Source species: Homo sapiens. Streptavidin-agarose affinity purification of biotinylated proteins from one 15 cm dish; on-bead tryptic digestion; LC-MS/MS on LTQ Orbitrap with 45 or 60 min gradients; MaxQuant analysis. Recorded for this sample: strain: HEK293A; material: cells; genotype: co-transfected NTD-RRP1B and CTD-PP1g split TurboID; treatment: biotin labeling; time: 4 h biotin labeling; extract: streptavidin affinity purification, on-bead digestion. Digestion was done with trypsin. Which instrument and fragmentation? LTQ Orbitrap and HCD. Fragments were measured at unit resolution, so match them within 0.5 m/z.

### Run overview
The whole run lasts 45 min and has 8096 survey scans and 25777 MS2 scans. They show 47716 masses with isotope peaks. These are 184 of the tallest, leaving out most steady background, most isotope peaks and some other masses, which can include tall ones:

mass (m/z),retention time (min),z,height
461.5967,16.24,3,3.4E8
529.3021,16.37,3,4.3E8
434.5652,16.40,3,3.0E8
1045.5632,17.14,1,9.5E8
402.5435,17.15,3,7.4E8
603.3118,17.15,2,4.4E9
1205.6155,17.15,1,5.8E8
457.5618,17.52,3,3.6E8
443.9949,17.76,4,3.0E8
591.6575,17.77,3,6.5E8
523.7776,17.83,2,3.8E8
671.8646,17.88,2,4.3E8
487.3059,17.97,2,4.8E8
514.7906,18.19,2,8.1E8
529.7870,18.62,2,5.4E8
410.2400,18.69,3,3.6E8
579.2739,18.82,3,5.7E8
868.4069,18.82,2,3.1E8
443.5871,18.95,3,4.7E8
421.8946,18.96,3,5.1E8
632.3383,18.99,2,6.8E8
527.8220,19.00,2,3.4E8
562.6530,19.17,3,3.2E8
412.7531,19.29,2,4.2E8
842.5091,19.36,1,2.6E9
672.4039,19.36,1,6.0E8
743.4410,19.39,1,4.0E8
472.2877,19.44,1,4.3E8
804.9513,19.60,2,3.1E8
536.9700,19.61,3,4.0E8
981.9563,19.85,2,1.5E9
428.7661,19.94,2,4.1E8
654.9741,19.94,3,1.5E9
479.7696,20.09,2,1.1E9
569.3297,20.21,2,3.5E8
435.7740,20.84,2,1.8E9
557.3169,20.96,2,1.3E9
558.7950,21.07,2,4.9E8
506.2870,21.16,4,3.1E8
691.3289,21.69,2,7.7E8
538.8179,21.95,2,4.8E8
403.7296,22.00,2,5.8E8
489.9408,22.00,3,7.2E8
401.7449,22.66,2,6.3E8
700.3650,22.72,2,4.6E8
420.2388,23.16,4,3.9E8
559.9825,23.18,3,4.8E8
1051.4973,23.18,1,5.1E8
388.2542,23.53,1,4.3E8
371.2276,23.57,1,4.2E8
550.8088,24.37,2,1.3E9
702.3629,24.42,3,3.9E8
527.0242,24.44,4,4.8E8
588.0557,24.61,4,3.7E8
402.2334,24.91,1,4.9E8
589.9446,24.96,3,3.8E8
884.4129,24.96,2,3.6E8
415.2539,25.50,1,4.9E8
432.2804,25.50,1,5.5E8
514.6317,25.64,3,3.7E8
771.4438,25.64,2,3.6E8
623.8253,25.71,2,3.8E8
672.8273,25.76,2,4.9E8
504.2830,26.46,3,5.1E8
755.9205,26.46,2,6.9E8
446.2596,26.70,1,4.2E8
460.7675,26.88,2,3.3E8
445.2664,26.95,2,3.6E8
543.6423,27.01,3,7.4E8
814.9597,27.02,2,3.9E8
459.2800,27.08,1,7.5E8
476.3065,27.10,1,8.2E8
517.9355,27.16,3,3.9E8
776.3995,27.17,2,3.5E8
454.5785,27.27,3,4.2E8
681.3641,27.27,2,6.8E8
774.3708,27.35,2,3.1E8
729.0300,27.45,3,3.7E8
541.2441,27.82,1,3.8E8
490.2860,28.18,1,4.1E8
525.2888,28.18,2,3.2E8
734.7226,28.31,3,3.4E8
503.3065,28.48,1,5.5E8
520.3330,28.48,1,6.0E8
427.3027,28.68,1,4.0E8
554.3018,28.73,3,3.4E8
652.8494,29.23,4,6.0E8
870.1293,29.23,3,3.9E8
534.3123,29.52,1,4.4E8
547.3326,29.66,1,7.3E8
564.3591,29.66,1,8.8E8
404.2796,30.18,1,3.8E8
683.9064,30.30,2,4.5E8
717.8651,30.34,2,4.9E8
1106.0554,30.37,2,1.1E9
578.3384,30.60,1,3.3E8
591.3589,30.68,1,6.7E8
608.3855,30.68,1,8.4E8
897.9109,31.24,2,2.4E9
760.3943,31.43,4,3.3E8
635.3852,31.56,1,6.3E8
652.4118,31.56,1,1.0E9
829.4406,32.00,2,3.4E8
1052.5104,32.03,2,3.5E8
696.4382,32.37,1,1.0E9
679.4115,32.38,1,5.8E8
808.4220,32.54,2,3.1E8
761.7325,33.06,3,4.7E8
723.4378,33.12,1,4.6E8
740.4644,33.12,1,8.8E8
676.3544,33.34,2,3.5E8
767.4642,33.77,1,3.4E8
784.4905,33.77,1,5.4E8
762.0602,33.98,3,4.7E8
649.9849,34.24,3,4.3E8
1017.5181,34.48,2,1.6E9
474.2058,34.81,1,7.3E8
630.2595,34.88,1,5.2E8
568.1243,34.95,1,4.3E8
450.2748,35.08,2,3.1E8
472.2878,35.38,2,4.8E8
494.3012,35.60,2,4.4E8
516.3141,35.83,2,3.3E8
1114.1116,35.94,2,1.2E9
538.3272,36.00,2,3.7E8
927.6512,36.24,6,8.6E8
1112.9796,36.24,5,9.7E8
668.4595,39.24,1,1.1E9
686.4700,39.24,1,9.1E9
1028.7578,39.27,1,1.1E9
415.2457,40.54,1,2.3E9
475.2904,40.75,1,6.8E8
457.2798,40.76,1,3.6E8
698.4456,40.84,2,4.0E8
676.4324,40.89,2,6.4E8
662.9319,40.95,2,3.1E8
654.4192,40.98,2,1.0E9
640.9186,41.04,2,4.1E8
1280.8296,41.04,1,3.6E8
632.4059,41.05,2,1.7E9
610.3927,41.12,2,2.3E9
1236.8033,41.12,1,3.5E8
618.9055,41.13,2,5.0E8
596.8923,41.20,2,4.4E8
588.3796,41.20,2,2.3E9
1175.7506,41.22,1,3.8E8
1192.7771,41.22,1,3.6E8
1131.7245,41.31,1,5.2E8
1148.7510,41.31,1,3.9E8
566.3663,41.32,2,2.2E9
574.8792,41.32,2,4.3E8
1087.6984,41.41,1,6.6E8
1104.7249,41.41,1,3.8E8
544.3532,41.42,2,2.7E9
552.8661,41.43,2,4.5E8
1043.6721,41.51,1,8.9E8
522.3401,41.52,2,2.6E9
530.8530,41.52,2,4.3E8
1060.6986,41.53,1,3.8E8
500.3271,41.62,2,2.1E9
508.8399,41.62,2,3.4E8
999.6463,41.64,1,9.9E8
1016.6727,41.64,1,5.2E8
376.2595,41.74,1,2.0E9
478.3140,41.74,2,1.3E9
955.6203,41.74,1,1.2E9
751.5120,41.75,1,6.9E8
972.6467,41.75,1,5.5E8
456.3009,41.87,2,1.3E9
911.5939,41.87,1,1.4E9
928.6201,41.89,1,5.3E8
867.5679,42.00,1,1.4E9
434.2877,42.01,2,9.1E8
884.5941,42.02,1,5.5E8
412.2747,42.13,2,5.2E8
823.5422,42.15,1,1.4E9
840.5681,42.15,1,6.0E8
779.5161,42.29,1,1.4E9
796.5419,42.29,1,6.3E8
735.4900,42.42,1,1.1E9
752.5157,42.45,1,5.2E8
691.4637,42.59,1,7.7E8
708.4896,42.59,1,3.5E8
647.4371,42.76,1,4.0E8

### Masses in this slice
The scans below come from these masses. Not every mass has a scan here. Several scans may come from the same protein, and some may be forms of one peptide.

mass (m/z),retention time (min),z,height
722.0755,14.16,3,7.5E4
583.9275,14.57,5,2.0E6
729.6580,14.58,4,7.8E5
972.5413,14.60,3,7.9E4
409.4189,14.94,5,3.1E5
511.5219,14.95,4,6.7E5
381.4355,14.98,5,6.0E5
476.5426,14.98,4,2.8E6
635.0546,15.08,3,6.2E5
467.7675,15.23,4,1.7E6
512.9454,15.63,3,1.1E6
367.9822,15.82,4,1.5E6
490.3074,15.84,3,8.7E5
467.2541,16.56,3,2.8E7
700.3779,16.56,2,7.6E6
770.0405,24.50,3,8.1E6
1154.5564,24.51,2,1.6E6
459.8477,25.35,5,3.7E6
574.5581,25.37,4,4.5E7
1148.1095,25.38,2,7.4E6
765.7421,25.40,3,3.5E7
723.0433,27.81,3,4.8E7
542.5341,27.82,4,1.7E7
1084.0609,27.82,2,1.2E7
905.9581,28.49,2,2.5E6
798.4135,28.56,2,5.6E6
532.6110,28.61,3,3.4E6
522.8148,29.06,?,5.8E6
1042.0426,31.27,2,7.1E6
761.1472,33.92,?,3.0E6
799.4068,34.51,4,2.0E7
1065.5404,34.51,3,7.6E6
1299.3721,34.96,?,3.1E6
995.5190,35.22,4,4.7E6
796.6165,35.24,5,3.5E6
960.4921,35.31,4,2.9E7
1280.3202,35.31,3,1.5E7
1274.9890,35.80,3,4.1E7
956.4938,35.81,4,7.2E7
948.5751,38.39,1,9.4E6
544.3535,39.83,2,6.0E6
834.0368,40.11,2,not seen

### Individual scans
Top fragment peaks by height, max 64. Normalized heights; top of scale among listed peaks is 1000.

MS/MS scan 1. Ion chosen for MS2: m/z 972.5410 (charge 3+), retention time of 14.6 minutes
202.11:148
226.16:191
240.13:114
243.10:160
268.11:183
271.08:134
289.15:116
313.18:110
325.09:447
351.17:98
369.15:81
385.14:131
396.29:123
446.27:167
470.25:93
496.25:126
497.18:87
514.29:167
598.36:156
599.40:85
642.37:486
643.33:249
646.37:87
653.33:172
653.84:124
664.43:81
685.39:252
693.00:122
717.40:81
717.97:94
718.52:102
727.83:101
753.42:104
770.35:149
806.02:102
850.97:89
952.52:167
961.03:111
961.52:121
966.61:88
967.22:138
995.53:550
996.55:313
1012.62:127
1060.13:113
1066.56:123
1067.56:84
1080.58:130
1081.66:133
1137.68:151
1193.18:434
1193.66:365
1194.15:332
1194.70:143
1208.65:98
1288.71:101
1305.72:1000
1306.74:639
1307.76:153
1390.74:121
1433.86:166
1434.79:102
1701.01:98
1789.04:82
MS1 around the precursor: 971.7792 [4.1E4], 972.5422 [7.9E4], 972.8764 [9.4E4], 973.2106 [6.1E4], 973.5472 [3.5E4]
Putative IDs:
- NSSNKPAVTTKSPAVKPAAAPKQPVGGGQK | probable, 90%
What each peak is:
202.11 → b_2
271.08 → b_3-H2O
289.15 → b_3
385.14 → b_4-H2O
446.27 → y_5
514.29 → b_5-NH3
642.37 → y_7
643.33 → y_7 13C
653.33 → y_14++
717.40 → y_15++
753.42 → y_8-NH3
770.35 → y_8
806.02 → b_16++
850.97 → y_18++
952.52 → b_20-NH3++ or b_20-H2O++
961.52 → b_20++
966.61 → precursor-H2O+++
995.53 → y_10
996.55 → y_10 13C
1066.56 → y_11
1067.56 → y_11 13C
1137.68 → y_12
1193.18 → y_25++
1208.65 → y_13
1288.71 → y_14-NH3
1305.72 → y_14
1306.74 → y_14 13C
1433.86 → y_15
1434.79 → y_15 13C
1701.01 → y_18

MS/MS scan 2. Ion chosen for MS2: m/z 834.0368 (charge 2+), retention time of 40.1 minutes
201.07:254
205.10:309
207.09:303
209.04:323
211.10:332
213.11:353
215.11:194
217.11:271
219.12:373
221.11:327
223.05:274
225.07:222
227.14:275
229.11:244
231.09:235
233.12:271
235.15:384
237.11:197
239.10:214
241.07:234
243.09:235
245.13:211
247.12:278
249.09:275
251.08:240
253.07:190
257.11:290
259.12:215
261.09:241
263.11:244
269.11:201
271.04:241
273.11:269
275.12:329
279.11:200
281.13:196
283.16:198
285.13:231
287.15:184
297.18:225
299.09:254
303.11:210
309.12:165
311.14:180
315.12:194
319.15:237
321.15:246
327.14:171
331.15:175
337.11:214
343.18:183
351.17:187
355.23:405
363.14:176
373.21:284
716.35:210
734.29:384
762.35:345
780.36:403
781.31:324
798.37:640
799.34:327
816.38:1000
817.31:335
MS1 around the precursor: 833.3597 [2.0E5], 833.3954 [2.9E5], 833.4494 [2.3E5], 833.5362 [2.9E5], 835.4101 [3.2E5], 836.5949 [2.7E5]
Putative IDs: no peptide assigned

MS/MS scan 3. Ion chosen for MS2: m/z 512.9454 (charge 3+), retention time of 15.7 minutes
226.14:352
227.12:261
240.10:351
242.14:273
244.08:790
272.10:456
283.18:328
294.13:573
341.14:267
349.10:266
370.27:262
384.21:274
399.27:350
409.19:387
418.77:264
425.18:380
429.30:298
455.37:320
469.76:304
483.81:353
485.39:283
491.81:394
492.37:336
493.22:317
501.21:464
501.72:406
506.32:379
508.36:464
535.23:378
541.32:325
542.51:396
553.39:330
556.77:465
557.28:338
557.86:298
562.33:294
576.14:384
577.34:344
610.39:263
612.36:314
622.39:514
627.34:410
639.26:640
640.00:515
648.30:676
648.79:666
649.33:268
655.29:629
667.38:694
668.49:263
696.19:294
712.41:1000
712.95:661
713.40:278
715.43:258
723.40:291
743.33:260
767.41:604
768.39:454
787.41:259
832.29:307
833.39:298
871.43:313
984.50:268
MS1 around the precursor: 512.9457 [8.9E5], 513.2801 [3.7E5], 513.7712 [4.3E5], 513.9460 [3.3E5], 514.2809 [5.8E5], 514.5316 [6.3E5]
Putative IDs:
- LKERQEAEKMFK | confident, 99%
What each peak is:
242.14 → b_2
294.13 → y_2
425.18 → y_3
535.23 → y_4-H2O
553.39 → y_4
556.77 → b_9++
622.39 → b_10++
648.30 → y_10++
655.29 → b_5
696.19 → b_11++
712.41 → y_11++
984.50 → b_8

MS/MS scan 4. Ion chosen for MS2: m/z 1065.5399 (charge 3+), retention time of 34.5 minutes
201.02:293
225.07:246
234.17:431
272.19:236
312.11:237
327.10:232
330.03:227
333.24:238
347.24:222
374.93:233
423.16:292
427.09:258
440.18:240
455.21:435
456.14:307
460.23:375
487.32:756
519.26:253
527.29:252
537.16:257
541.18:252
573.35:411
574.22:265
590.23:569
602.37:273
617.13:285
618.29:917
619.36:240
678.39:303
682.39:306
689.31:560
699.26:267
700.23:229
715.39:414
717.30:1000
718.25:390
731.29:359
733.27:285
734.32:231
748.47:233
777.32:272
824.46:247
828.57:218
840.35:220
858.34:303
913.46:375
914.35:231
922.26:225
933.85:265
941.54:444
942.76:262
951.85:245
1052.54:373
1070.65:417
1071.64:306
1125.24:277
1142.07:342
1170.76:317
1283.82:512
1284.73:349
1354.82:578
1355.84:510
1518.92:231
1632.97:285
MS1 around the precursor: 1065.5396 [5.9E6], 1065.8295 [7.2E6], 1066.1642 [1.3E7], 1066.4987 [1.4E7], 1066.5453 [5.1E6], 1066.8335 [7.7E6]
Putative IDs:
- MADHYVPVPGGPNNNNYANVELILDIAKR | probable, 90%
What each peak is:
455.21 → b_4
487.32 → y_4
602.37 → y_5
618.29 → b_5
619.36 → b_5 13C
699.26 → b_6-H2O
715.39 → y_6
717.30 → b_6
718.25 → b_6 13C
828.57 → y_7
913.46 → b_8
914.35 → b_8 13C
941.54 → y_8
1070.65 → y_9
1071.64 → y_9 13C
1142.07 → y_21++
1283.82 → y_11
1284.73 → y_11 13C
1354.82 → y_12
1355.84 → y_12 13C

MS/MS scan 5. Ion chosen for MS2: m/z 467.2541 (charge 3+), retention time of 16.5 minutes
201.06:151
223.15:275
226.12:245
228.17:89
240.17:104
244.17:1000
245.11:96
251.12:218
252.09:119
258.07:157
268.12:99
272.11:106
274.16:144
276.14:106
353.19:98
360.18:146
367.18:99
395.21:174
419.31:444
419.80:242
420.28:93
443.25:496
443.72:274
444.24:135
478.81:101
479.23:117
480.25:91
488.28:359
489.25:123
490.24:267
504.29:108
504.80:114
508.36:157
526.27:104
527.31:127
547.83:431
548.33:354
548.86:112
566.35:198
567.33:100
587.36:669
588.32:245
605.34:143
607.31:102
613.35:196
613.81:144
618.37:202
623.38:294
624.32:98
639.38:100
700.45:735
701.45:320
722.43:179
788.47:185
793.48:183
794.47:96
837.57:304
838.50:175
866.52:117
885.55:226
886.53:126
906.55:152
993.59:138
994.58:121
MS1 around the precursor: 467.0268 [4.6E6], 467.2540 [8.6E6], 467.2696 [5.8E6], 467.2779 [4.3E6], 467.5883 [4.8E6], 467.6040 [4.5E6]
Putative IDs:
- SSMSGLHLVKQGR | confident, 99%
What each peak is:
360.18 → y_3
419.31 → y_7++
488.28 → y_4
489.25 → y_4 13C
504.80 → y_9++
547.83 → y_10++
587.36 → y_5
588.32 → y_5 13C
613.35 → y_11++ or b_12++
700.45 → y_6
701.45 → y_6 13C
837.57 → y_7
838.50 → y_7 13C

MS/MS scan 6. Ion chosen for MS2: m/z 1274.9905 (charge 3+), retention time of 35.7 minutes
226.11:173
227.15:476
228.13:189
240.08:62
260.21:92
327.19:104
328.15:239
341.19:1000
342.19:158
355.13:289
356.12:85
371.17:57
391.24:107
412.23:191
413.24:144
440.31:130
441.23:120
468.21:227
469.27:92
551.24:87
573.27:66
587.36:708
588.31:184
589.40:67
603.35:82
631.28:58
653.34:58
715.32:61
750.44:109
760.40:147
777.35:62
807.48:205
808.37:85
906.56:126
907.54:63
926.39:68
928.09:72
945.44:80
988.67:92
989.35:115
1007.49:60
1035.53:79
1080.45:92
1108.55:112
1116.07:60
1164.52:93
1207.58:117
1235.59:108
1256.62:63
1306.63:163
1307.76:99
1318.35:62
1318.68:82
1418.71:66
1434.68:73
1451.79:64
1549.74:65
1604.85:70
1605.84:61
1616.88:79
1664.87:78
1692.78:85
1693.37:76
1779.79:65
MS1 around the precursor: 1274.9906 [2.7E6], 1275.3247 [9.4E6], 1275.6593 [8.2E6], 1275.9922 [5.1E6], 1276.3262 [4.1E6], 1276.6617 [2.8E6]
Putative IDs:
- ILNVPQELYEKGYVKDVDDGLQAAEEVGYPVMIK | confident, 99%
What each peak is:
227.15 → b_2
260.21 → y_2
341.19 → b_3
391.24 → y_3
412.23 → a_4
440.31 → b_4
587.36 → y_5
588.31 → y_5 13C
750.44 → y_6
777.35 → b_7-NH3
807.48 → y_7
808.37 → y_7 13C
906.56 → y_8
907.54 → b_8
945.44 → b_16++
1035.53 → y_9
1164.52 → y_10
1235.59 → y_11
1306.63 → y_12
1307.76 → y_12 13C
1434.68 → y_13
1604.85 → y_15
1605.84 → y_15 13C
1692.78 → y_30++

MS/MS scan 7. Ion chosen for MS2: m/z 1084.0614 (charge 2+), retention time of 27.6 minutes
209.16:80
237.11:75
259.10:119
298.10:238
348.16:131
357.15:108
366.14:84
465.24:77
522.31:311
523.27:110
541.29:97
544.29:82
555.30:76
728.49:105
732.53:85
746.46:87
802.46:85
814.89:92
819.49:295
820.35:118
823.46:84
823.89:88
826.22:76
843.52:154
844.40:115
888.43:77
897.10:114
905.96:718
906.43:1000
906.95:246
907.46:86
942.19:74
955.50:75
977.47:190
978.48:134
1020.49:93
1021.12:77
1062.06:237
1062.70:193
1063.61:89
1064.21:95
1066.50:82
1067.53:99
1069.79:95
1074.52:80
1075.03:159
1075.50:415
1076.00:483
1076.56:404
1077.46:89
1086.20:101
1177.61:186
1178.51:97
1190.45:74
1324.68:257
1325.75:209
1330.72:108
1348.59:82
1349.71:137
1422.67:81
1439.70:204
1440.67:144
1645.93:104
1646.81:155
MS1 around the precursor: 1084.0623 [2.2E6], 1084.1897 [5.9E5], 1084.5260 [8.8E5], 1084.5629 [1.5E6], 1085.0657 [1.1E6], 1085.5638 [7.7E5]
Putative IDs:
- KIDSQRDFTVASPAEFVTR | confident, 99%
What each peak is:
259.10 → y_2-NH3
357.15 → b_3
522.31 → y_4
523.27 → y_4 13C
544.29 → a_5
555.30 → b_5-NH3
728.49 → b_6
802.46 → y_7-NH3
819.49 → y_7
820.35 → y_7 13C
823.46 → b_15++
826.22 → b_7-NH3
843.52 → b_7
888.43 → y_8-H2O
897.10 → b_16++ or y_16-H2O++
905.96 → y_16++
906.43 → y_8
977.47 → y_9
978.48 → y_9 13C
1020.49 → y_18++
1074.52 → b_9-NH3
1075.50 → precursor-H2O++
1076.00 → precursor-NH3++
1076.56 → y_10
1077.46 → y_10 13C
1177.61 → y_11
1178.51 → y_11 13C
1190.45 → b_10
1324.68 → y_12
1325.75 → y_12 13C
1330.72 → b_12-H2O
1348.59 → b_12
1422.67 → y_13-NH3
1439.70 → y_13
1440.67 → y_13 13C
1645.93 → b_15

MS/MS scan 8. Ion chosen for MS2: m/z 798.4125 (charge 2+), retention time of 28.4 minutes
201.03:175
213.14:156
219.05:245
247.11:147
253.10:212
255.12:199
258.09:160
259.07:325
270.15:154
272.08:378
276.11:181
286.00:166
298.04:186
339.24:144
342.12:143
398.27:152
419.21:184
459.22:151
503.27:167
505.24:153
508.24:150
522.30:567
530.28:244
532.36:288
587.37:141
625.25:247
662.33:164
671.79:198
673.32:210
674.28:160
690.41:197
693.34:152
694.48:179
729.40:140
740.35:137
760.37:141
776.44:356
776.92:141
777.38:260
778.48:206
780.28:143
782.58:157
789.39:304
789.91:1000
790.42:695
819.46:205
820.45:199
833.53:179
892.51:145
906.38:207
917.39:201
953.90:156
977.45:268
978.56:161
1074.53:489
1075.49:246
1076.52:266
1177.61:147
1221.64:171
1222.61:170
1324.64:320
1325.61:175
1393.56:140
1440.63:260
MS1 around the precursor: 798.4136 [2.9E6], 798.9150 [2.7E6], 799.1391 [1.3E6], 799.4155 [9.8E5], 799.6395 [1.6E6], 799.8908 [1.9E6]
Relative to scan 7, this peptide measures about 571.30 Da lighter. Shared peaks include scan 7's y_4, y_7, y_8, y_9, y_10, y_11 and y_12. Moved by the same mass: that scan's b_7 to 272.08 (b_2 here), b_15 to 1074.53 (b_10 here).
Putative IDs:
- RDFTVASPAEFVTR | confident, 99%
What each peak is:
255.12 → b_2-NH3
258.09 → y_2-H2O
259.07 → y_2-NH3
272.08 → b_2
276.11 → y_2
419.21 → b_3
503.27 → b_4-NH3
505.24 → y_4-NH3
522.30 → y_4
662.33 → a_6
673.32 → b_6-NH3
690.41 → b_6
760.37 → b_7-NH3
789.39 → precursor-H2O++
819.46 → y_7
906.38 → y_8
917.39 → a_9
977.45 → y_9
978.56 → y_9 13C
1074.53 → b_10
1075.49 → b_10 13C
1076.52 → y_10
1177.61 → y_11
1221.64 → b_11
1324.64 → y_12
1325.61 → y_12 13C

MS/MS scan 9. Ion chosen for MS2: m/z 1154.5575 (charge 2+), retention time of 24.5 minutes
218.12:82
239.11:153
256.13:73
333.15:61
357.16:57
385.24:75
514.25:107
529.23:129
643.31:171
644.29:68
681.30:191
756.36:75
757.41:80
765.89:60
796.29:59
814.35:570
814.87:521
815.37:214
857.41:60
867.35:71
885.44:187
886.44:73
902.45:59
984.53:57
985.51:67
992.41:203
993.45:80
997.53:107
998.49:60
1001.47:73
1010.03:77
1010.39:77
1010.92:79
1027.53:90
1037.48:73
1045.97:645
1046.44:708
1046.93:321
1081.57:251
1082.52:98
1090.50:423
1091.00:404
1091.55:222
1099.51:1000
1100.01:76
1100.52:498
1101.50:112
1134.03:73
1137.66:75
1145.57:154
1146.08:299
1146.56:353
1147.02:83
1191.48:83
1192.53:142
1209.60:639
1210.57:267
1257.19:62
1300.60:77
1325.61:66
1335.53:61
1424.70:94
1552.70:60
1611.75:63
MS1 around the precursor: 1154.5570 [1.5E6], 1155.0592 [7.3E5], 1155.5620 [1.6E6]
Putative IDs:
- VREEEIEVDSRVADNSFDAK | confident, 99%
What each peak is:
218.12 → y_2
239.11 → b_2-NH3
256.13 → b_2
333.15 → y_3
357.16 → a_3
385.24 → b_3
514.25 → b_4
643.31 → b_5
644.29 → b_5 13C
681.30 → y_6
756.36 → b_6
796.29 → y_7
814.35 → b_14++
857.41 → a_7
885.44 → b_7
886.44 → b_7 13C
984.53 → b_8
1046.44 → b_18++
1081.57 → b_9-H2O or b_19++
1099.51 → b_9
1145.57 → precursor-H2O++
1192.53 → y_11-NH3
1209.60 → y_11
1210.57 → y_11 13C
1325.61 → b_11-NH3
1424.70 → b_12-NH3
1552.70 → y_14

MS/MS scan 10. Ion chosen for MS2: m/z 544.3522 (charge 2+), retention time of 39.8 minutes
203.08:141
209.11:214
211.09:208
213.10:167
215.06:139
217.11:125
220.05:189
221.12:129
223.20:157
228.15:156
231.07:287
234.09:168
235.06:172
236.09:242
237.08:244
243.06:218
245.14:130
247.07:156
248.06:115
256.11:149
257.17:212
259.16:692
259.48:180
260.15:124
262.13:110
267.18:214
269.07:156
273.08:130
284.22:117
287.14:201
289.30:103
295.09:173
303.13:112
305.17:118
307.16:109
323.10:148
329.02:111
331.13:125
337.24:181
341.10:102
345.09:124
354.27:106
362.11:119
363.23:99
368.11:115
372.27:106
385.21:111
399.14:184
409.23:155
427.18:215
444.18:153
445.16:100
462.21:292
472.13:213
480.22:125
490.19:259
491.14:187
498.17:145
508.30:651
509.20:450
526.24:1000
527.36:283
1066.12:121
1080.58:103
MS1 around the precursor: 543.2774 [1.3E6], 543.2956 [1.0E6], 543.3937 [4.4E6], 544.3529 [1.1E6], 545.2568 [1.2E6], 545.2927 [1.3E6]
Putative IDs: unknown

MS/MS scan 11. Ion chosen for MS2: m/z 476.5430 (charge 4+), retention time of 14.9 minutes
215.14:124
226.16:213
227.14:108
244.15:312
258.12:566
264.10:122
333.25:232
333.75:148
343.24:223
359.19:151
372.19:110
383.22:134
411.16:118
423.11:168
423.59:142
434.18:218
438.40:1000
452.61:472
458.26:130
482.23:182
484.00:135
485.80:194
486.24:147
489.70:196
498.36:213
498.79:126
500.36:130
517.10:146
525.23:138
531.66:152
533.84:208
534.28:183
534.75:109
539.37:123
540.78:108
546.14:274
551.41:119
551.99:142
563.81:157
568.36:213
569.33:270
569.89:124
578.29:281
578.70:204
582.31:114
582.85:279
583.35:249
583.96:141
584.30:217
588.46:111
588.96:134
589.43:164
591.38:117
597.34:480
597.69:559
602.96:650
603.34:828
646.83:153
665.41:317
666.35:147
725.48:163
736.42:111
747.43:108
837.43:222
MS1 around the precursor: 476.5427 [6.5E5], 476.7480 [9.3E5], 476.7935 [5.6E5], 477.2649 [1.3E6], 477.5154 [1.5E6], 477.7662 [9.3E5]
Putative IDs:
- ITPVTVKAQTKAPPKPAR | confident, 99%
What each peak is:
215.14 → b_2
343.24 → y_3
411.16 → b_4
568.36 → y_5
582.85 → y_11++
597.69 → y_17+++
646.83 → y_12++
665.41 → y_6
666.35 → y_6 13C
736.42 → y_7

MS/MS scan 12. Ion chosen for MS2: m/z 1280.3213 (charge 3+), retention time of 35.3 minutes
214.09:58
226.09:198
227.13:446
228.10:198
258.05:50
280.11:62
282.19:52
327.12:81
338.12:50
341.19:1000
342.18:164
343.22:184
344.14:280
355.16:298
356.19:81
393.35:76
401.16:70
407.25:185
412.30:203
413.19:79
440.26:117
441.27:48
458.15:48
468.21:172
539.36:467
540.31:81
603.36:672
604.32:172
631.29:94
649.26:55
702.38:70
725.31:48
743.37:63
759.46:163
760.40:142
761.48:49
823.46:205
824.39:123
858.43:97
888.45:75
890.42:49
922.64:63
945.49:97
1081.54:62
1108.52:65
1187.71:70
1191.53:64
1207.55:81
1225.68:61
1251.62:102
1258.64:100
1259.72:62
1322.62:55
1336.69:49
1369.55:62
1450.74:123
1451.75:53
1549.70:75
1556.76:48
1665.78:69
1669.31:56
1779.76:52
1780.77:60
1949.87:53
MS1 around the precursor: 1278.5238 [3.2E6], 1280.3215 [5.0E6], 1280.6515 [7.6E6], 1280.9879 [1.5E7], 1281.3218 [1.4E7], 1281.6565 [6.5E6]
Against scan 6, the neutral mass is about 15.99 Da heavier. The peaks in common include that scan's b_2, b_3, b_4 and b_16++. Shifted by that mass: scan 6's y_3 to 407.25, y_5 to 603.36, y_7 to 823.46, y_8 to 922.64, y_11 to 1251.62.
Putative IDs:
- ILNVPQELYEKGYVKDVDDGLQAAEEVGYPVM(ox)IK | probable, 90%
What each peak is:
227.13 → b_2
341.19 → b_3
407.25 → y_3
412.30 → a_4 or y_7++
440.26 → b_4
441.27 → b_4 13C
603.36 → y_5
604.32 → y_5 13C
759.46 → b_20+++
823.46 → y_7
824.39 → y_7 13C
890.42 → b_8-NH3
922.64 → y_8
945.49 → b_16++
1251.62 → y_11
1322.62 → y_12
1450.74 → y_13
1451.75 → y_13 13C
1949.87 → y_18

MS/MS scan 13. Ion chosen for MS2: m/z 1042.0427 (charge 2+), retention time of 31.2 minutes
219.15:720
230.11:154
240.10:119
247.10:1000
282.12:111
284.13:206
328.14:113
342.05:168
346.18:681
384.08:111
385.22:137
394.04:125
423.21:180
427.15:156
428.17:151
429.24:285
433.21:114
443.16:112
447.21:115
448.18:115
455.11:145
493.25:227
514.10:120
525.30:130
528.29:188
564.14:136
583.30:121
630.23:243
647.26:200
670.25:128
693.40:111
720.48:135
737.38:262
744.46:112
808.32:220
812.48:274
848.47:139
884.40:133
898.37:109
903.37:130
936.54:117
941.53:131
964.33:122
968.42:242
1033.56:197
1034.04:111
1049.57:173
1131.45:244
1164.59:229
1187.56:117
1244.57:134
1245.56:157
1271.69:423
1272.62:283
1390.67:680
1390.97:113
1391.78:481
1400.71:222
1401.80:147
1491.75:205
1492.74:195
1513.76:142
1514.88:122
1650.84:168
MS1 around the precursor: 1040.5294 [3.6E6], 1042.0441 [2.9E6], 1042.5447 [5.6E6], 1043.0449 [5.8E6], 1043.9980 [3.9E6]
Putative IDs:
- FVVM(ox)VTPEDLKANAEYIK | confident, 99%
What each peak is:
219.15 → a_2
247.10 → b_2
328.14 → b_3-H2O
346.18 → b_3
423.21 → y_3
493.25 → b_4
525.30 → y_9++
647.26 → y_11++
693.40 → b_6
737.38 → y_6
808.32 → y_7
936.54 → y_8
1049.57 → y_9
1164.59 → y_10
1390.67 → y_12
1491.75 → y_13
1492.74 → y_13 13C
1513.76 → b_14-H2O
1514.88 → b_14-H2O 13C

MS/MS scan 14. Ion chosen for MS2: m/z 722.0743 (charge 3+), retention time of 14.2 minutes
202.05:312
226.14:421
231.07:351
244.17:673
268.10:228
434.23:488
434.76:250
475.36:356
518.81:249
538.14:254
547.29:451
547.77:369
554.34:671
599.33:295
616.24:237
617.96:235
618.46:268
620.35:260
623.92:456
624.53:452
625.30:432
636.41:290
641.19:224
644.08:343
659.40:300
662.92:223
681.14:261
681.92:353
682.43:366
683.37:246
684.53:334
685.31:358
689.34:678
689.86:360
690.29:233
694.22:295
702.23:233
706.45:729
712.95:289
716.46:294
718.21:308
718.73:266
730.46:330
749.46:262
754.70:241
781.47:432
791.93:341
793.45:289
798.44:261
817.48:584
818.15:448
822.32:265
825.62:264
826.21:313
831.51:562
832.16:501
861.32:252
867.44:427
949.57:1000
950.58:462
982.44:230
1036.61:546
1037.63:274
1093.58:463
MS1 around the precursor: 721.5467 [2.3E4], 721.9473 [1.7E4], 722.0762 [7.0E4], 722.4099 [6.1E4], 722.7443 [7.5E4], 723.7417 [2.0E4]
Relative to scan 1, the neutral mass is about 751.40 Da lighter. Recurring here: that scan's b_2. Moved by the same mass, divided by the ion's charge: scan 1's y_10 to 244.17 (y_2 here), y_14 to 554.34 (y_6 here), y_15 to 682.43 (y_7 here), y_18 to 949.57 (y_10 here), y_25++ to 817.48 (y_17++ here).
Putative IDs:
- NSSNKPAVTTKSPAVKPAAAPK | probable, 90%
What each peak is:
202.05 → b_2
226.14 → y_2-H2O
244.17 → y_2
518.81 → y_11++
554.34 → y_6
599.33 → b_12-H2O++
641.19 → b_20+++
682.43 → y_7
716.46 → precursor-H2O+++
781.47 → y_8
798.44 → b_8
817.48 → y_17++
949.57 → y_10
950.58 → y_10 13C
982.44 → b_10-H2O or y_20++
1036.61 → y_11
1037.63 → y_11 13C

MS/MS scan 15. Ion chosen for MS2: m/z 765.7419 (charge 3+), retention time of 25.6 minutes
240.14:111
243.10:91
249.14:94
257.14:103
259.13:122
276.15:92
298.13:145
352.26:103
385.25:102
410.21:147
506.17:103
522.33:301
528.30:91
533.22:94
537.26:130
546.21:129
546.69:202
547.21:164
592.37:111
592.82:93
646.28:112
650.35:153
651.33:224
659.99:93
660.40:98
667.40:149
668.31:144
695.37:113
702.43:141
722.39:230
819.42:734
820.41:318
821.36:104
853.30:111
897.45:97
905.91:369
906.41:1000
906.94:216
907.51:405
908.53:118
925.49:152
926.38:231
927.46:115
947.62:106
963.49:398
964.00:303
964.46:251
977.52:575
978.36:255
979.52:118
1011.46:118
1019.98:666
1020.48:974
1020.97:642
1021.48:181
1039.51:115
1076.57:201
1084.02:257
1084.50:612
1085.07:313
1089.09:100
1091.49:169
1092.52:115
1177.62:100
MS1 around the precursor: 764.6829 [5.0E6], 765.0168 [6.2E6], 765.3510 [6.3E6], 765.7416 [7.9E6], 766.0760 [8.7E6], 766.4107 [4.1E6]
Against scan 7, the neutral mass is about 128.10 Da heavier. Recurring here: scan 7's y_4, y_7, y_8, y_9, y_10, y_11, y_16++ and y_18++.
Putative IDs:
- KKIDSQRDFTVASPAEFVTR | confident, 99%
What each peak is:
240.14 → b_2-NH3
243.10 → b_4++
257.14 → b_2
259.13 → y_2-NH3
276.15 → y_2
352.26 → b_3-H2O
410.21 → y_7++
522.33 → y_4
651.33 → y_5
659.99 → b_11++
695.37 → b_12++
722.39 → y_6
819.42 → y_7
820.41 → y_7 13C
905.91 → y_16++
906.41 → y_8
963.49 → y_17++
977.52 → y_9
978.36 → y_9 13C
1020.48 → y_18++
1076.57 → y_10
1084.50 → y_19++
1177.62 → y_11

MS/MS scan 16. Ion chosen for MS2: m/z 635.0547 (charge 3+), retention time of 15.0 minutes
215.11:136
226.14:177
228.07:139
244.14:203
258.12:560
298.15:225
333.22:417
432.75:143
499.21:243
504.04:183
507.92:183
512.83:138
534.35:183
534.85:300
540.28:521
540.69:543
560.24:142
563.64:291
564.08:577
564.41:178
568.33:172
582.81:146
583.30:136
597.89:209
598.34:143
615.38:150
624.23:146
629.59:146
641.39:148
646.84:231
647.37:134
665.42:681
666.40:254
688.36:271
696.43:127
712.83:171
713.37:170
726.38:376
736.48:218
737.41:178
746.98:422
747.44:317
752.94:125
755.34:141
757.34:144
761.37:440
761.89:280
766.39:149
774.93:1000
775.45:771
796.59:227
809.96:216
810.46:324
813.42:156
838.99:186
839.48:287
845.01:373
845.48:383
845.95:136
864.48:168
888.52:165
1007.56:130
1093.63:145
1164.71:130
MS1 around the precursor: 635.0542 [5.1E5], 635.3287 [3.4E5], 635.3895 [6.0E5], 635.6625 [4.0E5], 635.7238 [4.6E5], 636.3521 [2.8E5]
Same neutral mass as scan 11, in a different charge state and at about the same time. Shared peaks include scan 11's b_2, y_5, y_6, y_7, y_11++ and y_12++.
Putative IDs:
- ITPVTVKAQTKAPPKPAR | confident, 99%
What each peak is:
215.11 → b_2
228.07 → y_2-H2O
333.22 → y_6++
432.75 → y_8++
564.08 → y_16+++
568.33 → y_5
582.81 → y_11++
646.84 → y_12++
665.42 → y_6
666.40 → y_6 13C
696.43 → y_13++
736.48 → y_7
746.98 → y_14++
796.59 → y_15++
810.46 → b_8
845.48 → y_16++
864.48 → y_8
1093.63 → y_10
1164.71 → y_11

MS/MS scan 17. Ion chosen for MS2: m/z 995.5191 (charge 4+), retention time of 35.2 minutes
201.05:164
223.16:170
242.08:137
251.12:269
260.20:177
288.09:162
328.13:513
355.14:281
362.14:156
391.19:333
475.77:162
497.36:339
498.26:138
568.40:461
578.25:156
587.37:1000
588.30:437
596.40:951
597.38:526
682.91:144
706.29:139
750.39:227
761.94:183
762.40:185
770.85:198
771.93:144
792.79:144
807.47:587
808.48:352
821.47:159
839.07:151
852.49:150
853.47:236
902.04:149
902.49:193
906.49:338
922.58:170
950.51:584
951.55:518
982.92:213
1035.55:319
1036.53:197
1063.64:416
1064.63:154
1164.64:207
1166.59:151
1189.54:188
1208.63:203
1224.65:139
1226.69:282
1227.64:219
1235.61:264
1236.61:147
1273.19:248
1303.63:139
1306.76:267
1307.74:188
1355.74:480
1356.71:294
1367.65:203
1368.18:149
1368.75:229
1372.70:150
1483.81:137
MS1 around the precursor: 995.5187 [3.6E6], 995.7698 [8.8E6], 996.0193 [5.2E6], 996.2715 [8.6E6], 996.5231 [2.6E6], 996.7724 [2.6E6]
Compared with scan 6, this peptide measures about 156.10 Da heavier. Shared peaks include scan 6's y_5, y_6, y_7, y_8, y_9, y_10, y_11 and y_12. Shifted by that mass: scan 6's b_3 to 497.36 (b_4 here), b_4 to 596.40 (b_5 here), b_8 to 1063.64 (b_9 here).
Putative IDs:
- RILNVPQELYEKGYVKDVDDGLQAAEEVGYPVMIK | confident, 99%
What each peak is:
260.20 → y_2
391.19 → y_3
475.77 → b_8++
497.36 → b_4
498.26 → b_4 13C
587.37 → y_5
588.30 → y_5 13C
596.40 → b_5
682.91 → b_17+++
750.39 → y_6
770.85 → b_13++
807.47 → y_7
808.48 → y_7 13C
821.47 → b_7
852.49 → b_14++
902.04 → b_15++
906.49 → y_8
922.58 → a_8
950.51 → b_8
1035.55 → y_9
1036.53 → y_9 13C
1063.64 → b_9
1064.63 → b_9 13C
1164.64 → y_10
1226.69 → b_10
1227.64 → b_10 13C
1235.61 → y_11
1236.61 → y_11 13C
1273.19 → b_22++
1303.63 → y_24-H2O++
1306.76 → y_12
1307.74 → y_12 13C
1355.74 → b_11
1356.71 → b_11 13C
1368.18 → y_25-H2O++
1372.70 → b_24++
1483.81 → b_12

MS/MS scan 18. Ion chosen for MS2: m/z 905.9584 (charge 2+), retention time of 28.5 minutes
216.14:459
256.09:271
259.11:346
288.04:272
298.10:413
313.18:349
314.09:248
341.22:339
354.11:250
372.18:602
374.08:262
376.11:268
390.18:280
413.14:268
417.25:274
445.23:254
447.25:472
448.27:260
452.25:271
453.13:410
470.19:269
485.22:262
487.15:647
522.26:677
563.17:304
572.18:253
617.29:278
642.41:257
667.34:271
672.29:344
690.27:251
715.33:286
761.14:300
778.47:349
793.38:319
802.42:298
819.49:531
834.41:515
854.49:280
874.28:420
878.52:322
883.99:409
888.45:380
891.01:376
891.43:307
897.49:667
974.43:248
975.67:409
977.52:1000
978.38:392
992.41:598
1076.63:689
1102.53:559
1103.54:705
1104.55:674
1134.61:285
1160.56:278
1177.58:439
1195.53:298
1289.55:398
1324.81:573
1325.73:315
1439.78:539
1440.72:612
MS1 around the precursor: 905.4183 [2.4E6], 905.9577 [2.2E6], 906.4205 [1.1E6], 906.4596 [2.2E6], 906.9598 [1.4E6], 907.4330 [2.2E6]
Relative to scan 8, this peptide measures about 215.09 Da heavier. The peaks in common include that scan's y_4, y_7, y_9, y_10, y_11 and y_12. Moved by the same mass: scan 8's b_2 to 487.15 (b_4 here), b_10 to 1289.55 (b_12 here).
Putative IDs:
- SQRDFTVASPAEFVTR | confident, 99%
What each peak is:
216.14 → b_2
354.11 → b_3-H2O
372.18 → b_3
470.19 → b_4-NH3
487.15 → b_4
522.26 → y_4
617.29 → b_5-NH3
802.42 → y_7-NH3
819.49 → y_7
834.41 → b_7
974.43 → b_9-H2O
977.52 → y_9
978.38 → y_9 13C
992.41 → b_9
1076.63 → y_10
1160.56 → b_11
1177.58 → y_11
1289.55 → b_12
1324.81 → y_12
1325.73 → y_12 13C
1439.78 → y_13

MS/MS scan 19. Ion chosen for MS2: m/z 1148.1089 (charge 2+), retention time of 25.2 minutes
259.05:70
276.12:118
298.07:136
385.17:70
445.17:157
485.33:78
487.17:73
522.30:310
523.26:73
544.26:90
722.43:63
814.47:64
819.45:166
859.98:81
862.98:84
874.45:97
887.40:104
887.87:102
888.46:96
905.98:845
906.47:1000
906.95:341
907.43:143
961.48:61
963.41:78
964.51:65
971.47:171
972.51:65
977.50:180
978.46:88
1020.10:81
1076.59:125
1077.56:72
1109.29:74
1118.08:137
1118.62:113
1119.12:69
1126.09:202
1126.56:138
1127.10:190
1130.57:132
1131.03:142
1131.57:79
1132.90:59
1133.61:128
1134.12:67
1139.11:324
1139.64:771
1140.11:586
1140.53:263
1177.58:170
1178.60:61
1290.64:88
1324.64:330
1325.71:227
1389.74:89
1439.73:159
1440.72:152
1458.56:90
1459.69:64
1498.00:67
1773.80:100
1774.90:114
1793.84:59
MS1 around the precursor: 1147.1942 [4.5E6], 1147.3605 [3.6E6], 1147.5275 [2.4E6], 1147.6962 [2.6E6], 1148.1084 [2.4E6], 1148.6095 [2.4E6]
The same neutral mass as scan 15, in a different charge state and at about the same time. Shared peaks include scan 15's y_7, y_8, y_9, y_10, y_11, y_16++, y_17++ and y_18++.
Putative IDs:
- KKIDSQRDFTVASPAEFVTR | confident, 99%
What each peak is:
259.05 → y_2-NH3
276.12 → y_2
485.33 → b_4
522.30 → y_4
523.26 → y_4 13C
544.26 → a_5
722.43 → y_6
819.45 → y_7
887.40 → b_16++
905.98 → y_16++
906.47 → y_8
963.41 → y_17++
971.47 → b_8
972.51 → b_8 13C
977.50 → y_9
978.46 → y_9 13C
1020.10 → y_18++
1076.59 → y_10
1077.56 → y_10 13C
1118.62 → b_9
1139.11 → precursor-H2O++
1177.58 → y_11
1178.60 → y_11 13C
1324.64 → y_12
1325.71 → y_12 13C
1389.74 → b_12
1439.73 → y_13
1440.72 → y_13 13C
1773.80 → b_16
1774.90 → b_16 13C
1793.84 → y_16-NH3

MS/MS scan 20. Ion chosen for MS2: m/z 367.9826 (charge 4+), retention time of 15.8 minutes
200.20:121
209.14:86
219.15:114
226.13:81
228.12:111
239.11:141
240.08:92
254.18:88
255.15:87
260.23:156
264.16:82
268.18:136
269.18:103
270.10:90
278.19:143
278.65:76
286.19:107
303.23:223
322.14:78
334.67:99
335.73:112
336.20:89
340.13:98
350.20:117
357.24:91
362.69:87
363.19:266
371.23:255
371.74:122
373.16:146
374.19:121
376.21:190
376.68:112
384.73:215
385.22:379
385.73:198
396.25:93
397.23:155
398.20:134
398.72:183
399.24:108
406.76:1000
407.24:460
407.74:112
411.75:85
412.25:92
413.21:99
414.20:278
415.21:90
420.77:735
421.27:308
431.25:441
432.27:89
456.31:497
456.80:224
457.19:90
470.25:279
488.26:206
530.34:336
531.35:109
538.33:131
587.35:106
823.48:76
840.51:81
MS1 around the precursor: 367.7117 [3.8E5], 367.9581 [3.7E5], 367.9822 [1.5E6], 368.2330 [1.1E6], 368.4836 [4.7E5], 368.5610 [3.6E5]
Putative IDs:
- RIRELTAVVQKR | confident, 99%
What each peak is:
278.19 → b_4++
303.23 → y_2
385.22 → b_6++
413.21 → y_3-H2O
420.77 → b_7++
431.25 → y_3
432.27 → y_3 13C
470.25 → b_8++
530.34 → y_4
531.35 → y_4 13C
538.33 → b_4-NH3
823.48 → b_7-NH3
840.51 → b_7

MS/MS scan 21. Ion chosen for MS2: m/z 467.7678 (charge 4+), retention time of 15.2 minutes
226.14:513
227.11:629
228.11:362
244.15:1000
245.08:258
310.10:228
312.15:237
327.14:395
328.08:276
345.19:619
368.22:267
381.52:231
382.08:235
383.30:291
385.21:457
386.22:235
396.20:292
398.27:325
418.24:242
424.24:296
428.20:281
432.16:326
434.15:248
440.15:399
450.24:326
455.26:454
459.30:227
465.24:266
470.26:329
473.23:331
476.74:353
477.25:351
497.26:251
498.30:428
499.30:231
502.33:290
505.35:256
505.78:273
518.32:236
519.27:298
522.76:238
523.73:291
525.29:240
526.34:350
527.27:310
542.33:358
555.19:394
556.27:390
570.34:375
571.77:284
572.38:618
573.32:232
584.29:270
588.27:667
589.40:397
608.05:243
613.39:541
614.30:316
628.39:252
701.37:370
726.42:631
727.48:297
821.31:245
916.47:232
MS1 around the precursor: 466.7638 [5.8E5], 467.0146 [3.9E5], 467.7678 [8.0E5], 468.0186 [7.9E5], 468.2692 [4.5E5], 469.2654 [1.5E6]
Putative IDs:
- LGKKVEAPETNIDKTPK | confident, 99%
What each peak is:
226.14 → y_2-H2O
244.15 → y_2
345.19 → y_3
473.23 → y_4
476.74 → b_9++
523.73 → y_9++
526.34 → b_5
571.77 → y_10++
584.29 → b_11++
588.27 → y_5
701.37 → y_6
726.42 → b_7
727.48 → b_7 13C
916.47 → y_8

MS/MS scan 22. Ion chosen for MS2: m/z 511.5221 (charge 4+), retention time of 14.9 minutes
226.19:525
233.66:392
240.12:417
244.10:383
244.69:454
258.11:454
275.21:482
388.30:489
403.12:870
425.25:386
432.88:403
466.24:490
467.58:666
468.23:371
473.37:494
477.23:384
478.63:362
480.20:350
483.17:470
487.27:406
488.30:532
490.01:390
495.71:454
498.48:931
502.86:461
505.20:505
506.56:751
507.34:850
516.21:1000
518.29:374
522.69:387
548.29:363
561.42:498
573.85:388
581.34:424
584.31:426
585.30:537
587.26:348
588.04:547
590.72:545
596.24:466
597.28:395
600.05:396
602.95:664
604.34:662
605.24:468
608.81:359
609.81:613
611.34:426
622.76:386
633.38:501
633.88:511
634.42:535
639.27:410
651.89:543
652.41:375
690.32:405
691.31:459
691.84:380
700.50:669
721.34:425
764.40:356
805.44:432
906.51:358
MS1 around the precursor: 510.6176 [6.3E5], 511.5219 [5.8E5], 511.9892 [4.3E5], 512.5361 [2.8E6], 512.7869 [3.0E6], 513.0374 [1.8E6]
Putative IDs:
- MRDLSSSEKQEHVKLQK | confident, 99%
What each peak is:
275.21 → y_2
388.30 → y_3
403.12 → b_3
505.20 → y_8++
516.21 → y_4 or b_4
633.88 → y_10++
690.32 → b_6
764.40 → y_13++ or b_13++

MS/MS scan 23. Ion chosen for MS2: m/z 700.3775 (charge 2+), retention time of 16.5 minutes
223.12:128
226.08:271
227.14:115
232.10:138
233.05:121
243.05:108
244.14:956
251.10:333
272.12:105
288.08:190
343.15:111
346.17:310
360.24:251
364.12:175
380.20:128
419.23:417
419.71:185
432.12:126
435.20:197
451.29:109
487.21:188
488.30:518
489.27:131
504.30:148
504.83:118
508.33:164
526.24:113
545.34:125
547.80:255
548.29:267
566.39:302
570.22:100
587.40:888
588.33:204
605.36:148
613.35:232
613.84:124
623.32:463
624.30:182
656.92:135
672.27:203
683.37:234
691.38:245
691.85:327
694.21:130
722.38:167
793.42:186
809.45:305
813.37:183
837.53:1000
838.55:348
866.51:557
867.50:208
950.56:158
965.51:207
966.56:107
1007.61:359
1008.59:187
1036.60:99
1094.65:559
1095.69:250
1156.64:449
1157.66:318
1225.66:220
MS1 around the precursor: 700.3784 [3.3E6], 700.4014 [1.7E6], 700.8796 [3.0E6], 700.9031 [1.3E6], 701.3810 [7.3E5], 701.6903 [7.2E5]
The same neutral mass as scan 5, in a different charge state and at about the same time. Shared peaks include that scan's y_3, y_4, y_5, y_7, y_7++ and y_10++.
Putative IDs:
- SSMSGLHLVKQGR | confident, 99%
What each peak is:
232.10 → y_2
288.08 → b_3-H2O
343.15 → y_3-NH3
360.24 → y_3
419.23 → y_7++
432.12 → b_5-H2O
488.30 → y_4
489.27 → y_4 13C
504.30 → y_9++
545.34 → b_6-H2O
547.80 → y_10++
587.40 → y_5
588.33 → y_5 13C
613.35 → y_11++ or b_12++
656.92 → y_12++
691.85 → precursor-H2O++
813.37 → b_8
837.53 → y_7
838.55 → y_7 13C
950.56 → y_8
1007.61 → y_9
1008.59 → y_9 13C
1094.65 → y_10
1095.69 → y_10 13C
1225.66 → y_11 or b_12

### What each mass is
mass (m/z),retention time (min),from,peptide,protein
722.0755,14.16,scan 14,NSSNKPAVTTKSPAVKPAAAPK,NOLC1
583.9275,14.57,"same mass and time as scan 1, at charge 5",NSSNKPAVTTKSPAVKPAAAPKQPVGGGQK,NOLC1
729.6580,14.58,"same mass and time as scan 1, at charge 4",NSSNKPAVTTKSPAVKPAAAPKQPVGGGQK,NOLC1
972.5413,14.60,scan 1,NSSNKPAVTTKSPAVKPAAAPKQPVGGGQK,NOLC1
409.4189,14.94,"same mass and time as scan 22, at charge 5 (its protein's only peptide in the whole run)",MRDLSSSEKQEHVKLQK,DCTN1 (rests on one peptide)
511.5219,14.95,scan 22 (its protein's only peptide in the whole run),MRDLSSSEKQEHVKLQK,DCTN1 (rests on one peptide)
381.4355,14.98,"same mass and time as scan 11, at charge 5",ITPVTVKAQTKAPPKPAR,NOLC1
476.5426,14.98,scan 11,ITPVTVKAQTKAPPKPAR,NOLC1
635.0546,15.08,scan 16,ITPVTVKAQTKAPPKPAR,NOLC1
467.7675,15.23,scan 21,LGKKVEAPETNIDKTPK,ZC3H11A
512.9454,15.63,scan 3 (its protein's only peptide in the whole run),LKERQEAEKMFK,SNRPA1 (rests on one peptide)
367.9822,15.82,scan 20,RIRELTAVVQKR,RPS3
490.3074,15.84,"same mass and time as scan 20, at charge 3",RIRELTAVVQKR,RPS3
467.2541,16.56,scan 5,SSMSGLHLVKQGR,ACACA
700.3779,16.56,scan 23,SSMSGLHLVKQGR,ACACA
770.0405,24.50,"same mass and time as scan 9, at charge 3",VREEEIEVDSRVADNSFDAK,NOLC1
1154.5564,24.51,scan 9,VREEEIEVDSRVADNSFDAK,NOLC1
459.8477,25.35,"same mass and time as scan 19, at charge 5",KKIDSQRDFTVASPAEFVTR,ACACA
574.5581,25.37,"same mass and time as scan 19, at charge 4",KKIDSQRDFTVASPAEFVTR,ACACA
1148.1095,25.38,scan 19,KKIDSQRDFTVASPAEFVTR,ACACA
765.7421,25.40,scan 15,KKIDSQRDFTVASPAEFVTR,ACACA
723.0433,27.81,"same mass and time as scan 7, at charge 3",KIDSQRDFTVASPAEFVTR,ACACA
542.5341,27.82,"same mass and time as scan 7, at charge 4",KIDSQRDFTVASPAEFVTR,ACACA
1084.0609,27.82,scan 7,KIDSQRDFTVASPAEFVTR,ACACA
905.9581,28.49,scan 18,SQRDFTVASPAEFVTR,ACACA
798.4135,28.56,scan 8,RDFTVASPAEFVTR,ACACA (or a close relative)
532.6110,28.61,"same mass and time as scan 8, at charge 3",RDFTVASPAEFVTR,ACACA (or a close relative)
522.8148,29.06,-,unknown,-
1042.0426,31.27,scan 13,FVVM(ox)VTPEDLKANAEYIK,ACACA (or a close relative)
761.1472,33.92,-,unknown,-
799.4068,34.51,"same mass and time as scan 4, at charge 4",MADHYVPVPGGPNNNNYANVELILDIAKR,ACACA
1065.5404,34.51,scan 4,MADHYVPVPGGPNNNNYANVELILDIAKR,ACACA
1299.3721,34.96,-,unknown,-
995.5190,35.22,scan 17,RILNVPQELYEKGYVKDVDDGLQAAEEVGYPVMIK,ACACA
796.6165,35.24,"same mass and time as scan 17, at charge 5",RILNVPQELYEKGYVKDVDDGLQAAEEVGYPVMIK,ACACA
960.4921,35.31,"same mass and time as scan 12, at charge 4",ILNVPQELYEKGYVKDVDDGLQAAEEVGYPVM(ox)IK,ACACA
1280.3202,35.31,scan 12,ILNVPQELYEKGYVKDVDDGLQAAEEVGYPVM(ox)IK,ACACA
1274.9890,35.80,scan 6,ILNVPQELYEKGYVKDVDDGLQAAEEVGYPVMIK,ACACA
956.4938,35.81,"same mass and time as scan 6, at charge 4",ILNVPQELYEKGYVKDVDDGLQAAEEVGYPVMIK,ACACA
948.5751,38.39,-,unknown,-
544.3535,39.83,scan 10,unknown,-
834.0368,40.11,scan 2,unknown,-

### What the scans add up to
- Scans 1, 9, 11, 14 and 16: 4 peptides of Nucleolar and coiled-body phosphoprotein 1 (NOLC1, Q14978). These scans cover residues 187-204, 386-415 and 628-647 of its 699 residues.
- Scans 4, 5, 6, 7, 8, 12, 13, 15, 17, 18, 19 and 23: 9 peptides of Acetyl-CoA carboxylase 1 (ACACA, Q13085). These scans cover residues 77-89, 92-111, 153-199 and 277-311 of its 2346 residues. 2 of the peptides could also come from a close relative.